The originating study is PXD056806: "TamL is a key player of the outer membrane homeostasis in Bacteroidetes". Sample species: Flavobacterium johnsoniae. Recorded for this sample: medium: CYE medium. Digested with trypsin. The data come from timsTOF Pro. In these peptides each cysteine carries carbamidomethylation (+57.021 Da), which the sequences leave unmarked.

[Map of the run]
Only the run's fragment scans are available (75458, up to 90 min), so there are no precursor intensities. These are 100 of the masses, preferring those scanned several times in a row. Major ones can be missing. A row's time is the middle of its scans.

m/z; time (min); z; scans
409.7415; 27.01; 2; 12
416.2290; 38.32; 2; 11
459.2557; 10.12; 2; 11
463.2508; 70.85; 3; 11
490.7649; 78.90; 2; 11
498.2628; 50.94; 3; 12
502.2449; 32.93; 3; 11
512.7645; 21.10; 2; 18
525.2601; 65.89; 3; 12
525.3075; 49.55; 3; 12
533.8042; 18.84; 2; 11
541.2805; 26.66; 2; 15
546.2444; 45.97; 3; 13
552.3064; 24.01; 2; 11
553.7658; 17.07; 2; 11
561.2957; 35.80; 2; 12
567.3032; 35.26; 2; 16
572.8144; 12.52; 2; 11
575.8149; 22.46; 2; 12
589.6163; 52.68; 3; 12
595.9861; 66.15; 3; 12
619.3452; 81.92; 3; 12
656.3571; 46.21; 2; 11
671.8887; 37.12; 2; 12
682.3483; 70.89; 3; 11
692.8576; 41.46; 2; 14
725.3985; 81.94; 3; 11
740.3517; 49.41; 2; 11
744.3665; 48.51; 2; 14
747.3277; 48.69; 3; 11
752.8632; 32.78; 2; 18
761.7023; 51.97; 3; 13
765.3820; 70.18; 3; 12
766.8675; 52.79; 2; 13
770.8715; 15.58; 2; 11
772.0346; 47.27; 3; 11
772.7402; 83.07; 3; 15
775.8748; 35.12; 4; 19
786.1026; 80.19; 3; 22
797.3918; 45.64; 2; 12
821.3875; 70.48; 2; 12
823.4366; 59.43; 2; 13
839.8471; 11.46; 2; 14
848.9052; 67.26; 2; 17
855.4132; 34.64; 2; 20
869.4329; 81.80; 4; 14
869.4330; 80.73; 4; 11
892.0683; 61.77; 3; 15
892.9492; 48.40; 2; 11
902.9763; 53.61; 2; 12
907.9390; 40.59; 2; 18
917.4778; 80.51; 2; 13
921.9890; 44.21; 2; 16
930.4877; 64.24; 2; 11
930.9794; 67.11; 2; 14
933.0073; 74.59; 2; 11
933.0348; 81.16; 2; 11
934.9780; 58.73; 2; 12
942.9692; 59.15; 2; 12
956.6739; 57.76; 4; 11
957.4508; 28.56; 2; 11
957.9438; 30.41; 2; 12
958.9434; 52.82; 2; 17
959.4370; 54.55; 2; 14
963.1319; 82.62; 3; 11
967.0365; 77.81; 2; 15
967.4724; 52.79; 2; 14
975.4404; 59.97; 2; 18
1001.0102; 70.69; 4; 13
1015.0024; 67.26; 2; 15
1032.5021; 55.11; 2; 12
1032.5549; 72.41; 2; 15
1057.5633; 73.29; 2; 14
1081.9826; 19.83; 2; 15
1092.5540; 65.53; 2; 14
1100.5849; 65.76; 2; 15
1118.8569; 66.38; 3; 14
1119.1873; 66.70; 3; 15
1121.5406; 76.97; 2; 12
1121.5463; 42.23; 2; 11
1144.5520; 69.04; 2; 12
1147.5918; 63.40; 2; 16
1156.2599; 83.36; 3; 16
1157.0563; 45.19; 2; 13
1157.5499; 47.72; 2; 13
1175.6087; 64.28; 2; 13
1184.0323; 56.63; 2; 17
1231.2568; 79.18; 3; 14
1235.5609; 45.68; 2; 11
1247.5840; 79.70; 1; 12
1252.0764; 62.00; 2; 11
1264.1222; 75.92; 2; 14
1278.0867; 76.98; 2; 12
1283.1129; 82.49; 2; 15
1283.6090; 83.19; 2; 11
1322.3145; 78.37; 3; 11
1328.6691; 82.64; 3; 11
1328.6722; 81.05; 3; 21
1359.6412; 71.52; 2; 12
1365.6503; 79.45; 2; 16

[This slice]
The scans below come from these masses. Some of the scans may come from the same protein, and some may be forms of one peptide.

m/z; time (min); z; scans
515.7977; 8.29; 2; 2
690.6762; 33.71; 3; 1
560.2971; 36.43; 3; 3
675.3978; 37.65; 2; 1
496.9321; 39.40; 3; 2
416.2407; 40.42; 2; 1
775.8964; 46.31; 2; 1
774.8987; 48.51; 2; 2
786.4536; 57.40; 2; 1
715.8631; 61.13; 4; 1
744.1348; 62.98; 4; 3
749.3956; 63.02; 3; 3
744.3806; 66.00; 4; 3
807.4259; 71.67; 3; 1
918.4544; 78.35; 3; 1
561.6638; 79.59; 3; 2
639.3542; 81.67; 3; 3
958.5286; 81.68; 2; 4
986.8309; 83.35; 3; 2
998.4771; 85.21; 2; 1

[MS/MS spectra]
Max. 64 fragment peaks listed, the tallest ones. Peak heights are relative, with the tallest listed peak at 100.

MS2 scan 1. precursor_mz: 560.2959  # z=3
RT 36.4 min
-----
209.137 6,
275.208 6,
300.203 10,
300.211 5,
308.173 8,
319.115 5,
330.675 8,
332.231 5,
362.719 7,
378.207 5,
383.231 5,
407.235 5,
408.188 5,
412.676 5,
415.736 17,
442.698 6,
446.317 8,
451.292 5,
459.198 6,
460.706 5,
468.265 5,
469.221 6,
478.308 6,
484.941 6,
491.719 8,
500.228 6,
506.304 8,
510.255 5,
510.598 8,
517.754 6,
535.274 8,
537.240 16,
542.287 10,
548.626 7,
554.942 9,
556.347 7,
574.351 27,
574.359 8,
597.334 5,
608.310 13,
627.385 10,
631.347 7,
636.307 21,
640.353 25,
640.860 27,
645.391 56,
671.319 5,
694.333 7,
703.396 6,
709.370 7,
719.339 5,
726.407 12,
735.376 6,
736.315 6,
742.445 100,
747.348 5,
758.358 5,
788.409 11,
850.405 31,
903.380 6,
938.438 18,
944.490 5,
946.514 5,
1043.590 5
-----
Proposed sequence: DNGIHVVDSPAEIGKK
ID confidence: 99%
Protein: Succinate--CoA ligase [ADP-forming] subunit alpha (sucD, A5FFV4)
Peak labels: 275.208: y2; 308.173: internal GIH; 332.231: y3; 362.719: y7-H2O²⁺; 460.706: b9-NH3²⁺; 469.221: b9²⁺; 517.754: b10²⁺; 537.240: b5; 556.347: y5-H2O; 574.359: y5; 627.385: y6-H2O; 631.347: y12-H2O²⁺; 636.307: b6; 640.353: y12²⁺; 640.860: y12²⁺ 13C; 645.391: y6; 694.333: b14-NH3²⁺; 735.376: b7; 742.445: y7; 850.405: b8; 944.490: y9; 1043.590: y10

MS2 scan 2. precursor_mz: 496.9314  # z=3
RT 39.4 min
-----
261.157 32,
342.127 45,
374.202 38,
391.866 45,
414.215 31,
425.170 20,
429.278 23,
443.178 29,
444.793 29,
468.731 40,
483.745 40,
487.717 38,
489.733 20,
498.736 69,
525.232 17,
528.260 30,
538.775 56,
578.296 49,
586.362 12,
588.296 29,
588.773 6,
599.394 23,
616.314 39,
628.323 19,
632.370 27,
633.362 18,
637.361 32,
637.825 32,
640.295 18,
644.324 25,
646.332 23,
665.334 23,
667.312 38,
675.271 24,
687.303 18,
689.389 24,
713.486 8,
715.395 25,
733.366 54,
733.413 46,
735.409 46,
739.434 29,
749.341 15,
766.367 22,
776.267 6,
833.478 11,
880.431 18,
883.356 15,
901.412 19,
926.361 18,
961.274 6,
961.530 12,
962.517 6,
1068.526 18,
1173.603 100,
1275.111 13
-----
Proposed sequence: TLTPDEVTEEVKK
ID confidence: 99%
Protein: NADH-quinone oxidoreductase subunit F (SAMN05444388_101709, A0A1M5H632)
Peak labels: 443.178: internal TPDE; 528.260: b5; 538.775: y9²⁺; 578.296: y10-H2O²⁺; 632.370: y5; 637.825: y11²⁺; 715.395: y6-H2O; 733.413: y6; 961.530: y8; 1173.603: y10

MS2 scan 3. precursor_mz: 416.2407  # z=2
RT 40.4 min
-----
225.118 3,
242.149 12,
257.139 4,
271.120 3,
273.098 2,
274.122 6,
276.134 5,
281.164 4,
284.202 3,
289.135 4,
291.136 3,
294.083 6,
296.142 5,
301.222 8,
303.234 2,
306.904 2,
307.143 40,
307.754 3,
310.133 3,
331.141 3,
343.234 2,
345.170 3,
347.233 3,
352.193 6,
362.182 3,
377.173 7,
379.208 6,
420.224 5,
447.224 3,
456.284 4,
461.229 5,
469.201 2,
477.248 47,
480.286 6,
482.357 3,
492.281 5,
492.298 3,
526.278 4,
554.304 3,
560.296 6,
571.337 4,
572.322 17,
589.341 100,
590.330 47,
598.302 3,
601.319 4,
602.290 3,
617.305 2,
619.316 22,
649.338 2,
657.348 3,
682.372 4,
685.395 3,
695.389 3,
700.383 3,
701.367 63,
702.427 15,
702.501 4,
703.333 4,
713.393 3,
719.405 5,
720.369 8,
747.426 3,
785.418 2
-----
Proposed sequence: LQIGLCK
ID confidence: 70%
Also possible: other (30%)
Protein: SsrA-binding protein (smpB, A5FEB8), if the peptide is right
Peak labels: 242.149: b2; 289.135: y2-H2O; 307.143: y2; 331.141: internal GLC; 420.224: y3; 477.248: y4; 590.330: y5; 701.367: y6-NH3

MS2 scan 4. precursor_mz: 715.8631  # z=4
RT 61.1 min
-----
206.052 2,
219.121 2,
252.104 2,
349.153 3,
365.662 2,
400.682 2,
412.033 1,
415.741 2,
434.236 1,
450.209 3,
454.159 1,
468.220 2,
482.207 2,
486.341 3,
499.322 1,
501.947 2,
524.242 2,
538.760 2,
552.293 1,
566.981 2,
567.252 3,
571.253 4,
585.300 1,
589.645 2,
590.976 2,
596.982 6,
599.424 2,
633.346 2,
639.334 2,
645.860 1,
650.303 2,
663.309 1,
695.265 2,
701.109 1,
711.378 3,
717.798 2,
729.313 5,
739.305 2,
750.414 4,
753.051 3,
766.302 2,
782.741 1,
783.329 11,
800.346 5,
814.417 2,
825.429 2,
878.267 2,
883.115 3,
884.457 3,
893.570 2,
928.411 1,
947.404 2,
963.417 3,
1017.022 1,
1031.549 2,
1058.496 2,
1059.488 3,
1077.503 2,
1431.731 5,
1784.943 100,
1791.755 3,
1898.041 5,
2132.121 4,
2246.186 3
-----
Proposed sequence: TNGNEVNAYIPGEGHNLQEHSIVLVR
ID confidence: 90%
Protein: Small ribosomal subunit protein uS12 (rpsL, A5FMY5)
Peak labels: 349.153: internal NAY; 486.341: y4; 599.424: y5; 633.346: y17³⁺; 645.860: y11-NH3²⁺; 711.378: y19³⁺; 729.313: b7; 783.329: b8-NH3; 800.346: b8; 825.429: y22³⁺; 884.457: y16-NH3²⁺; 963.417: b9; 1058.496: b10-H2O; 1059.488: b10-NH3; 1784.943: y16; 1898.041: y17; 2132.121: y19; 2246.186: y20

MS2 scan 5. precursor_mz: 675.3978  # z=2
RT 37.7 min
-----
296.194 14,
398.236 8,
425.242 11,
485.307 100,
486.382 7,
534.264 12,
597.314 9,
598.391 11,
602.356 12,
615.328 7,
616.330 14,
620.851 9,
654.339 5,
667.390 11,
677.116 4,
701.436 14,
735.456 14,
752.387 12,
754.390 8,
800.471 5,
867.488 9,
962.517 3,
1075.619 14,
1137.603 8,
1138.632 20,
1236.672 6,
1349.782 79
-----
Proposed sequence: IVTEATHIPLQK
ID confidence: 99%
Protein: LysR family transcriptional regulator, regulator for metE and metH (SAMN05444388_10868, A0A1M5RAV1)
Peak labels: 296.194: b3-H2O; 425.242: b4-H2O; 485.307: y4; 597.314: b6-H2O; 598.391: y5; 615.328: b6; 735.456: y6; 752.387: b7; 962.517: b9; 1075.619: b10; 1137.603: y10; 1236.672: y11

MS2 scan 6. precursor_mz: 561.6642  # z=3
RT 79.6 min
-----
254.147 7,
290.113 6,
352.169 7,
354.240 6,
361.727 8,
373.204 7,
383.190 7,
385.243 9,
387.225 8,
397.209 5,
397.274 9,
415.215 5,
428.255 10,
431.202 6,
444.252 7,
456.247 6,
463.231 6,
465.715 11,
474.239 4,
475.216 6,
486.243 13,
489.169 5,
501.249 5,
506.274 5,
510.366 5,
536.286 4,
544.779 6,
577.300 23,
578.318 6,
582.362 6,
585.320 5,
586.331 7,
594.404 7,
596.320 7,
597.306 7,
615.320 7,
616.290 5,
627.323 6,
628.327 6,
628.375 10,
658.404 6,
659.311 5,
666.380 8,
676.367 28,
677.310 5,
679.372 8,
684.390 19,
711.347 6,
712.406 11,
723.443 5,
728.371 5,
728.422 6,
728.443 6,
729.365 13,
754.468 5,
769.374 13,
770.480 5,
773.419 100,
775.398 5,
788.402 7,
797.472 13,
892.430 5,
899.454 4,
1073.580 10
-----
Proposed sequence: VIIAITEGIPVADMIK
ID confidence: 99%
Protein: Succinate--CoA ligase [ADP-forming] subunit alpha (sucD, A5FFV4)
Peak labels: 383.190: internal PVAD; 397.209: internal EGIP; 397.274: b4; 415.215: internal AITE; 510.366: b5; 577.300: y5; 676.367: y6; 679.372: y13²⁺; 773.419: y7; 797.472: b8

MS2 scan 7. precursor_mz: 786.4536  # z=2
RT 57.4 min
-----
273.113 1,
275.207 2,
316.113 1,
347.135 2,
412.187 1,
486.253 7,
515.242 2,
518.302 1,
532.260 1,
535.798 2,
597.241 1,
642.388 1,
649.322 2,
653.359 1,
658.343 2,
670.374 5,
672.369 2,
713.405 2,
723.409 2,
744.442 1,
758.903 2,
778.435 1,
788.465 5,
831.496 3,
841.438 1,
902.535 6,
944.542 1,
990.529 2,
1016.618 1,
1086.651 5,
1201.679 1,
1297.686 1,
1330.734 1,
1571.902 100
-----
Proposed sequence: KIEDAIASLENIKK
ID confidence: 99%
Protein: Acriflavin resistance protein (Fjoh_1268, A5FKH7)
Peak labels: 275.207: y2; 316.113: internal EDA; 486.253: b4; 535.798: b10²⁺; 653.359: b6-NH3; 670.374: b6; 713.405: b13²⁺; 723.409: b7-H2O; 831.496: y7; 902.535: y8; 1086.651: y10; 1201.679: y11; 1297.686: b12; 1330.734: y12; 1571.902: precursor

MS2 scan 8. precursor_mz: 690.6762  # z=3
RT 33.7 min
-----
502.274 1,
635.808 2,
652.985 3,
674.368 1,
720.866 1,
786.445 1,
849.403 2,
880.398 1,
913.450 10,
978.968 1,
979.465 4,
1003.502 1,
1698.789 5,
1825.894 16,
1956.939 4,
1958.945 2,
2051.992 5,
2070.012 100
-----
Proposed sequence: IMKEEGIHEGCIEQIQR
ID confidence: 90%
Protein: Enoyl-[acyl-carrier-protein] reductase [NADH] (fabV, A5FE91)
Peak labels: 502.274: b4; 652.985: y16³⁺; 786.445: y6; 849.403: y14²⁺; 913.450: y15²⁺; 978.968: y16²⁺; 1003.502: y8; 1825.894: y15; 1956.939: y16; 2070.012: precursor

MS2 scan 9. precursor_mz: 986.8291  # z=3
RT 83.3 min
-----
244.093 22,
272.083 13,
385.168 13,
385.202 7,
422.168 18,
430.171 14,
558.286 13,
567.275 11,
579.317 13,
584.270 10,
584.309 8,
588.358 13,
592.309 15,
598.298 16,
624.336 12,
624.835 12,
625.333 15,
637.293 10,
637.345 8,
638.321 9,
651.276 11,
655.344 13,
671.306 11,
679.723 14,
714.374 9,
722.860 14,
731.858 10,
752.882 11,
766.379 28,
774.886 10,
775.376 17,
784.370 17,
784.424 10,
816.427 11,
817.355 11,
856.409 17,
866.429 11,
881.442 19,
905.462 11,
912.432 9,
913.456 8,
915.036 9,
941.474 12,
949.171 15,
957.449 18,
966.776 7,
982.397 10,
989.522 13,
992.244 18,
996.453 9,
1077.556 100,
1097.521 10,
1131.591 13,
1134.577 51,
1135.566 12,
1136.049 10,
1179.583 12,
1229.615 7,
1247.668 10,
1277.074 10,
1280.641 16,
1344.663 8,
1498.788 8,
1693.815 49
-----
Proposed sequence: NENLLAEGATTIAYSYIGPELTEAVYR
ID confidence: 90%
Protein: Enoyl-[acyl-carrier-protein] reductase [NADH] (fabV, A5FE91)
Peak labels: 244.093: b2; 567.275: b5-NH3; 584.309: b5; 624.336: y11²⁺; 624.835: y11²⁺ 13C; 625.333: y11²⁺ 13C2; 638.321: b6-NH3; 655.344: b6; 766.379: b7-H2O; 784.370: b7; 866.429: y15²⁺; 912.432: b9; 996.453: b10-NH3; 1077.556: y9; 1097.521: b11-NH3; 1134.577: y10; 1179.583: y22-NH3²⁺; 1247.668: y11; 1280.641: b13-H2O; 1693.815: b16-H2O

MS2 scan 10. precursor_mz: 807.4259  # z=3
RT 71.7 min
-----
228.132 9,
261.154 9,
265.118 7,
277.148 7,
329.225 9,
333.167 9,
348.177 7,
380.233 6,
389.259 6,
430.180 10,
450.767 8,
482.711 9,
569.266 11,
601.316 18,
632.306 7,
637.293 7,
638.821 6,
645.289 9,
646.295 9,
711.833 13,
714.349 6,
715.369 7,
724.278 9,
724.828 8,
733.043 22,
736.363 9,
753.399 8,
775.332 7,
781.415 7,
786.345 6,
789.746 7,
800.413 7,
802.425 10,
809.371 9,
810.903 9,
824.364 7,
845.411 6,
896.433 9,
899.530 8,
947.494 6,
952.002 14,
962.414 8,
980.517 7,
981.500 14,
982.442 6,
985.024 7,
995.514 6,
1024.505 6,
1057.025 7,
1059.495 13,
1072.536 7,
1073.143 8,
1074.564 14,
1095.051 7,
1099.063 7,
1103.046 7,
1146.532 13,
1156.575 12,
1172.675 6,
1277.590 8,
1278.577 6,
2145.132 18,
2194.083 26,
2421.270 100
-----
Proposed sequence: ILFSPDKTDEFEVGIKPLDEK
ID confidence: 90%
Protein: Peptidase family S41 (SAMN05444388_11686, A0A1M5VB91)
Peak labels: 601.316: y5; 638.821: b11-NH3²⁺; 711.833: b12²⁺; 899.530: y8; 980.517: y17²⁺; 2145.132: b19; 2194.083: y19

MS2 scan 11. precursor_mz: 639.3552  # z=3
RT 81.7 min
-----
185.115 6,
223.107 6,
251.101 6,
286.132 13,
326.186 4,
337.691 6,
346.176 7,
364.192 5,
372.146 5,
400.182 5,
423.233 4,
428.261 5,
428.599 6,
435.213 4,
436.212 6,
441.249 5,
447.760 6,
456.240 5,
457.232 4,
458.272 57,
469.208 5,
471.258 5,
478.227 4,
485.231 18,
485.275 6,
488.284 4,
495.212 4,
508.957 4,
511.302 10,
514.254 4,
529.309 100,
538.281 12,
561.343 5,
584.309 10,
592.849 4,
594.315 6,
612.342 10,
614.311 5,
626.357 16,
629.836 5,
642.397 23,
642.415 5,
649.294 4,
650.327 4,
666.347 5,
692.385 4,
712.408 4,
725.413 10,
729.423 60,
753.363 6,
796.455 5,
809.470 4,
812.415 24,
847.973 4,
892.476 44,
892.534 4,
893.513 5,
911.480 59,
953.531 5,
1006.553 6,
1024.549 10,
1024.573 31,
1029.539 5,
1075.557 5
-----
Proposed sequence: ADLGQVDLVIYSLASPVR
ID confidence: 99%
Protein: Enoyl-[acyl-carrier-protein] reductase [NADH] (fabV, A5FE91)
Peak labels: 223.107: internal YS-CO; 251.101: internal YS; 400.182: internal GQVD; 441.249: y4-NH3; 458.272: y4; 485.231: b5; 511.302: y5-H2O; 529.309: y5; 584.309: b6; 642.397: y6; 712.408: y7-NH3; 729.423: y7; 812.415: b8; 892.476: y8; 911.480: b9; 1006.553: b10-H2O; 1024.573: b10

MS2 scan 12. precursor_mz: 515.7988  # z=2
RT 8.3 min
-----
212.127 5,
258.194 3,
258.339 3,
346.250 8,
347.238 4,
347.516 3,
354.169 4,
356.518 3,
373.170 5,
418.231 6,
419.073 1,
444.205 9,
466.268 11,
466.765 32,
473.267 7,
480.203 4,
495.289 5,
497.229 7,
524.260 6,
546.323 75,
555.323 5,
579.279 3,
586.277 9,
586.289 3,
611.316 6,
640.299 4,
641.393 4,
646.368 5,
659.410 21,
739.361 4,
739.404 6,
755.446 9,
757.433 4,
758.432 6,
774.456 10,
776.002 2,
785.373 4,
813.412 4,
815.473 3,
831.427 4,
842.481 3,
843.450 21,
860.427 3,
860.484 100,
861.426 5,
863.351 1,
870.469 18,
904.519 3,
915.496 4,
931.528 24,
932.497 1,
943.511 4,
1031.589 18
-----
Proposed sequence: VASNLEAAKK
ID confidence: 99%
Protein: N-acetylmuramoyl-L-alanine amidase (SAMN05444388_10255, A0A1M6XRN2)
Peak labels: 346.250: y3; 466.268: y9²⁺; 546.323: y5; 641.393: y6-H2O; 659.410: y6; 739.361: b8-NH3; 755.446: y7-H2O; 842.481: y8-H2O; 843.450: y8-NH3; 860.484: y8; 931.528: y9

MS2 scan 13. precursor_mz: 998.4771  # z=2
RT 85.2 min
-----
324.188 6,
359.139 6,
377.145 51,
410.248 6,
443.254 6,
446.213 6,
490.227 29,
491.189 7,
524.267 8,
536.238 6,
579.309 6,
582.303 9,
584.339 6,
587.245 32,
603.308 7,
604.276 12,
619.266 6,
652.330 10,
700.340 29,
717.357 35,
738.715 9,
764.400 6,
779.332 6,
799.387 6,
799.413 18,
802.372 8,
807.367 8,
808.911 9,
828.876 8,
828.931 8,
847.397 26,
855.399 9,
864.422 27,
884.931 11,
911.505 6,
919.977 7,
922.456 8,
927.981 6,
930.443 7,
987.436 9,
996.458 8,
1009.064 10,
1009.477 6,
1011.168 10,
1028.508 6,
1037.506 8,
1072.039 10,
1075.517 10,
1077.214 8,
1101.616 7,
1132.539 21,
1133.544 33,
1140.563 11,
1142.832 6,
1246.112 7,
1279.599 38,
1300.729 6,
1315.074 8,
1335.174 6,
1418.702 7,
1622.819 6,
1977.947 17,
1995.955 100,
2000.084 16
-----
Proposed sequence: NDFLNLFGFEFAGVDYK
ID confidence: 99%
Protein: Enoyl-[acyl-carrier-protein] reductase [NADH] (fabV, A5FE91)
Peak labels: 359.139: b3-H2O; 377.145: b3; 490.227: b4; 524.267: y4; 587.245: b5-NH3; 604.276: b5; 652.330: y6; 700.340: b6-NH3; 717.357: b6; 799.387: y7; 847.397: b7-NH3; 864.422: b7; 1075.517: y9; 1132.539: y10; 1279.599: y11; 1995.955: precursor

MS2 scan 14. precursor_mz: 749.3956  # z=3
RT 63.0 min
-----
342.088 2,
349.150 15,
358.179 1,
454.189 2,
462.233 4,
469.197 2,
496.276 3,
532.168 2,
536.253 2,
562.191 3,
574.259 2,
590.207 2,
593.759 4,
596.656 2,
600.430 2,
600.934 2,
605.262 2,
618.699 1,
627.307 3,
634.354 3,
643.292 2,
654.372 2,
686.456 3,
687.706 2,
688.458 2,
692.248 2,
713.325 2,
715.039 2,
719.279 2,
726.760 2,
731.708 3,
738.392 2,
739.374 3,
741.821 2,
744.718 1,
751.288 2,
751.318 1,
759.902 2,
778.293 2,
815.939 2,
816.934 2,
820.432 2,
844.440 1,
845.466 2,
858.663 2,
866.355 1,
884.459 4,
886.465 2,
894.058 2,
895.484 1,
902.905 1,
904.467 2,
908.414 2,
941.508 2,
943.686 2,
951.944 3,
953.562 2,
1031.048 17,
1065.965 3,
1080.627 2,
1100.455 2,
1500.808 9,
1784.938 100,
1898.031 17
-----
Relative to scan 4, the neutral mass is about 614.26 Da lighter. Recurring here: that scan's y16 and y17. Shifted by that mass: scan 4's b9 to 349.150 (b3 here).
Proposed sequence: NAYIPGEGHNLQEHSIVLVR
ID confidence: 90%
Protein: Small ribosomal subunit protein uS12 (rpsL, A5FMY5)
Peak labels: 349.150: b3; 462.233: b4; 654.372: y11²⁺; 686.456: y6; 687.706: y18³⁺; 815.939: y14²⁺; 844.440: y15²⁺; 884.459: y16-NH3²⁺; 1031.048: y18²⁺; 1080.627: y9; 1784.938: y16; 1898.031: y17

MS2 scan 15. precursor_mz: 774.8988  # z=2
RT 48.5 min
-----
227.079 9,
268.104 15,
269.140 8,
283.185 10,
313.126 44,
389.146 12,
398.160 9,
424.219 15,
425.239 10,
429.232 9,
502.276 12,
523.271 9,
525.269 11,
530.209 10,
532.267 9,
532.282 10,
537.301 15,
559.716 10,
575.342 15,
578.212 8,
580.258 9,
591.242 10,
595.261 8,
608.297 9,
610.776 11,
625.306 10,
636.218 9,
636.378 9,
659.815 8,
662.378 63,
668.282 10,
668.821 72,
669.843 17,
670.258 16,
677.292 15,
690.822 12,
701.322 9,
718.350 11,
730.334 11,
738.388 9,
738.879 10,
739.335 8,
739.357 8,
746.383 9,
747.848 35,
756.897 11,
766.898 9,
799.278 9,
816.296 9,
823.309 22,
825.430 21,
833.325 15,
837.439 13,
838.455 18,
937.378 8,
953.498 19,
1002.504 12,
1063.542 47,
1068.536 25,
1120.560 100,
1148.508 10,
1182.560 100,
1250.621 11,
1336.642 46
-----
Proposed sequence: IVSEGPENSVLNYK
ID confidence: 99%
Protein: DUF4861 domain-containing protein (SAMN05444388_11299, A0A1M5TZ31)
Peak labels: 424.219: y3; 429.232: b4; 523.271: y9-H2O²⁺; 532.282: y9²⁺; 537.301: y4; 625.306: y11²⁺; 636.378: y5; 659.815: y12-H2O²⁺; 668.821: y12²⁺; 718.350: y13²⁺; 837.439: y7; 1063.542: y9; 1120.560: y10; 1336.642: y12

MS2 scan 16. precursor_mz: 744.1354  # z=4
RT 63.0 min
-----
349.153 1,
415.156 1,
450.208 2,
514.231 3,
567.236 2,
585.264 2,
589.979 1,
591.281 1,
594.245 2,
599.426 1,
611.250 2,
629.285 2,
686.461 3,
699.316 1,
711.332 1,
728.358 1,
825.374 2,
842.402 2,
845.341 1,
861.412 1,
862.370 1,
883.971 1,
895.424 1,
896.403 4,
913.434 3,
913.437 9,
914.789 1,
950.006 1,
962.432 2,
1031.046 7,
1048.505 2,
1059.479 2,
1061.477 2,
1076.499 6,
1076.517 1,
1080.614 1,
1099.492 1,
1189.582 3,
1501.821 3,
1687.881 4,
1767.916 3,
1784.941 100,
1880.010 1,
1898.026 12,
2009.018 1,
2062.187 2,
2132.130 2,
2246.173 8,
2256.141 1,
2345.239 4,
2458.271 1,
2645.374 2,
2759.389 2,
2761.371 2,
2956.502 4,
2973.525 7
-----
Relative to scan 4, the neutral mass is about 113.09 Da heavier. The peaks in common include scan 4's y5, y16, y17, y19 and y20. Shifted by that mass: scan 4's b7 to 842.402 (b8 here), b8 to 913.437 (b9 here), b9 to 1076.499 (b10 here).
Proposed sequence: LTNGNEVNAYIPGEGHNLQEHSIVLVR
ID confidence: 99%
Protein: Small ribosomal subunit protein uS12 (rpsL, A5FMY5)
Peak labels: 349.153: internal NAY; 415.156: internal NGNE; 599.426: y5; 629.285: b6; 686.461: y6; 711.332: b7-NH3; 728.358: b7; 825.374: b8-NH3; 842.402: b8; 883.971: y16-H2O²⁺; 895.424: b9-H2O; 896.403: b9-NH3; 913.437: b9; 1031.046: y18²⁺; 1048.505: a10; 1059.479: b10-NH3; 1076.499: b10; 1080.614: y9; 1189.582: b11; 1501.821: y13; 1687.881: y15; 1767.916: y16-NH3; 1784.941: y16; 1880.010: y17-H2O; 1898.026: y17; 2132.130: y19; 2246.173: y20; 2345.239: y21; 2645.374: y24; 2759.389: y25; 2973.525: precursor

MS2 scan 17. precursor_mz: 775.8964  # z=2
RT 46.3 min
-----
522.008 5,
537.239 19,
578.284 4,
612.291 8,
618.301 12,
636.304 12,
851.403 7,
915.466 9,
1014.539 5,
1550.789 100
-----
Proposed sequence: DNGIHVVDSPAEIGK
ID confidence: 60%
Also possible: other (40%)
Protein: Succinate--CoA ligase [ADP-forming] subunit alpha (sucD, A5FFV4), if the peptide is right
Peak labels: 537.239: b5; 618.301: b6-H2O; 636.304: b6; 915.466: y9; 1014.539: y10; 1550.789: precursor

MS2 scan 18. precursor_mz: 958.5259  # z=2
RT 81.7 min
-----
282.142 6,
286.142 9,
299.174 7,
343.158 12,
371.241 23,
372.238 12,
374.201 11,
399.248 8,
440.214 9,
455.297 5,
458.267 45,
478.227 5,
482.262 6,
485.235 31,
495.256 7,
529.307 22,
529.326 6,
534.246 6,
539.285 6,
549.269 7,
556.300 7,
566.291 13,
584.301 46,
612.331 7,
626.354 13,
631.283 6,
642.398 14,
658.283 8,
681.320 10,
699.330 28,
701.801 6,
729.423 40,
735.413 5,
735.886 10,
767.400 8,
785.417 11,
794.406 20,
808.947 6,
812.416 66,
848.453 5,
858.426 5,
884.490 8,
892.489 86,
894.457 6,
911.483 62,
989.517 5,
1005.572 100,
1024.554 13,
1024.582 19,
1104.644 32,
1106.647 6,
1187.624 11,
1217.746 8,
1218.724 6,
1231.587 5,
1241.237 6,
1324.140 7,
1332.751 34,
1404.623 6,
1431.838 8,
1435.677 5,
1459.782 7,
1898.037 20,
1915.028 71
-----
The same neutral mass as scan 11, at another charge and at about the same time. The peaks in common include scan 11's b8, b9, b10, y4, y5, y6, y7 and y8.
Proposed sequence: ADLGQVDLVIYSLASPVR
ID confidence: 99%
Protein: Enoyl-[acyl-carrier-protein] reductase [NADH] (fabV, A5FE91)
Peak labels: 282.142: b3-H2O; 286.142: internal DLG; 299.174: internal LGQ; 343.158: internal QVD; 371.241: y3; 458.267: y4; 485.235: b5; 529.307: y5; 566.291: b6-H2O; 584.301: b6; 642.398: y6; 681.320: b7-H2O; 699.330: b7; 729.423: y7; 794.406: b8-H2O; 808.947: y15²⁺; 812.416: b8; 892.489: y8; 894.457: b9-NH3; 911.483: b9; 1005.572: y9; 1024.554: b10; 1104.644: y10; 1187.624: b11; 1217.746: y11; 1332.751: y12; 1431.838: y13

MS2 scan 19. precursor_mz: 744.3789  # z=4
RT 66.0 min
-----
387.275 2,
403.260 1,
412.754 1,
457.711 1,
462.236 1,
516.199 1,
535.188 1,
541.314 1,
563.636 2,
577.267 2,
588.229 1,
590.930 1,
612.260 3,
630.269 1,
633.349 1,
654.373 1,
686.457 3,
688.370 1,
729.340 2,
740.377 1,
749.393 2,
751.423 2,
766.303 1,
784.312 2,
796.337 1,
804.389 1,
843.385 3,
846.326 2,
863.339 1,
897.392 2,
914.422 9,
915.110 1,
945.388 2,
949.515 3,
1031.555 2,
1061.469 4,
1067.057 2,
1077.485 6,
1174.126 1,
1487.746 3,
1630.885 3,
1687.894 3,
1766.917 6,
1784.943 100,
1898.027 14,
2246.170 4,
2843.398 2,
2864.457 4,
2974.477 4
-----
Against scan 16, this peptide measures about 0.97 Da heavier. Recurring here: that scan's y6, y15, y16, y17 and y20. Shifted by that mass: scan 16's b6 to 630.269, b7 to 729.340, b8 to 843.385, b9 to 914.422, b10 to 1077.485.
Proposed sequence: LTN(deam)GNEVNAYIPGEGHNLQEHSIVLVR
ID confidence: 70%
Also possible: LTNGN(deam)EVNAYIPGEGHNLQEHSIVLVR (15%); other (15%)
Protein: Small ribosomal subunit protein uS12 (rpsL, A5FMY5)
Peak labels (first sequence): 387.275: y3; 403.260: y7-H2O²⁺; 462.236: internal NAYI; 612.260: b6-H2O; 630.269: b6; 633.349: y17³⁺; 654.373: y11²⁺; 686.457: y6; 729.340: b7; 749.393: y20³⁺; 751.423: y13²⁺; 843.385: b8; 897.392: b9-NH3; 914.422: b9; 949.515: y17²⁺; 1077.485: b10; 1487.746: precursor²⁺; 1630.885: y14; 1687.894: y15; 1766.917: y16-H2O; 1784.943: y16; 1898.027: y17; 2246.170: y20; 2843.398: y26-H2O

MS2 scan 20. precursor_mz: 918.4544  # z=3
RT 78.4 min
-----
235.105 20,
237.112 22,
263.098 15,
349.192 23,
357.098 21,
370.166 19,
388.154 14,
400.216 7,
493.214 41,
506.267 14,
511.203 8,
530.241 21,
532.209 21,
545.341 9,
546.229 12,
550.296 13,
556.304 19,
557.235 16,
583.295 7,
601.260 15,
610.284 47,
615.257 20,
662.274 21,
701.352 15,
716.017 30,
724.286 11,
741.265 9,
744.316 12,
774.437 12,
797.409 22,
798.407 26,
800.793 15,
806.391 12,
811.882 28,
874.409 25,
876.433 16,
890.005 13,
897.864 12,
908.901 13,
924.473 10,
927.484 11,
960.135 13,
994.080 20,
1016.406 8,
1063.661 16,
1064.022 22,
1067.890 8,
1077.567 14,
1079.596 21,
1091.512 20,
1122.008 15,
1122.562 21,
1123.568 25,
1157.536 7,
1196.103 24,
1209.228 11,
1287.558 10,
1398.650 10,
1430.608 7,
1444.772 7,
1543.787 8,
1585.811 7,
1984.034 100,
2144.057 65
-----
Proposed sequence: unidentified

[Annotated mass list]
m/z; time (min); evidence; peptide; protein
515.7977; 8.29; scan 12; VASNLEAAKK; N-acetylmuramoyl-L-alanine amidase (A0A1M6XRN2)
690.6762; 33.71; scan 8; IMKEEGIHEGCIEQIQR; fabV
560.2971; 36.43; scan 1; DNGIHVVDSPAEIGKK; sucD
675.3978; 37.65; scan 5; IVTEATHIPLQK; LysR family transcriptional regulator, regulator for metE and metH (A0A1M5RAV1)
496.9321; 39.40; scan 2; TLTPDEVTEEVKK; NADH-quinone oxidoreductase subunit F (A0A1M5H632)
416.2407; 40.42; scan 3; LQIGLCK (uncertain); smpB, if the peptide is right
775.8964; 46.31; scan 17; DNGIHVVDSPAEIGK (uncertain); sucD, if the peptide is right
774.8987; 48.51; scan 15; IVSEGPENSVLNYK; DUF4861 domain-containing protein (A0A1M5TZ31)
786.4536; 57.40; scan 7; KIEDAIASLENIKK; Acriflavin resistance protein (A5FKH7)
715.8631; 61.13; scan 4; TNGNEVNAYIPGEGHNLQEHSIVLVR; rpsL
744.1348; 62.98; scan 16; LTNGNEVNAYIPGEGHNLQEHSIVLVR; rpsL
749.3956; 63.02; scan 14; NAYIPGEGHNLQEHSIVLVR; rpsL
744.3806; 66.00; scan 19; LTN(deam)GNEVNAYIPGEGHNLQEHSIVLVR (site uncertain); rpsL
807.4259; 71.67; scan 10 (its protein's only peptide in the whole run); ILFSPDKTDEFEVGIKPLDEK; Peptidase family S41 (A0A1M5VB91) (rests on one peptide)
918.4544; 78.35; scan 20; no label; -
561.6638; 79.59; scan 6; VIIAITEGIPVADMIK; sucD
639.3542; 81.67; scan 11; ADLGQVDLVIYSLASPVR; fabV
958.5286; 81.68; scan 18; ADLGQVDLVIYSLASPVR; fabV
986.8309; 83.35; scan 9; NENLLAEGATTIAYSYIGPELTEAVYR; fabV
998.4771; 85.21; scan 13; NDFLNLFGFEFAGVDYK; fabV

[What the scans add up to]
- Scans 1 and 6: 2 peptides of Succinate--CoA ligase [ADP-forming] subunit alpha (sucD, A5FFV4). These scans cover residues 92-107 and 269-284 of its 290 residues. Scan 17 may belong here too.
- Scans 4, 14, 16 and 19: 3 peptides of Small ribosomal subunit protein uS12 (rpsL, A5FMY5). These scans cover residues 57-83 of its 127 residues.
- Scans 8, 9, 11, 13 and 18: 4 peptides of Enoyl-[acyl-carrier-protein] reductase [NADH] (fabV, A5FE91). These scans cover residues 126-143, 209-235, 293-309 and 367-383 of its 396 residues.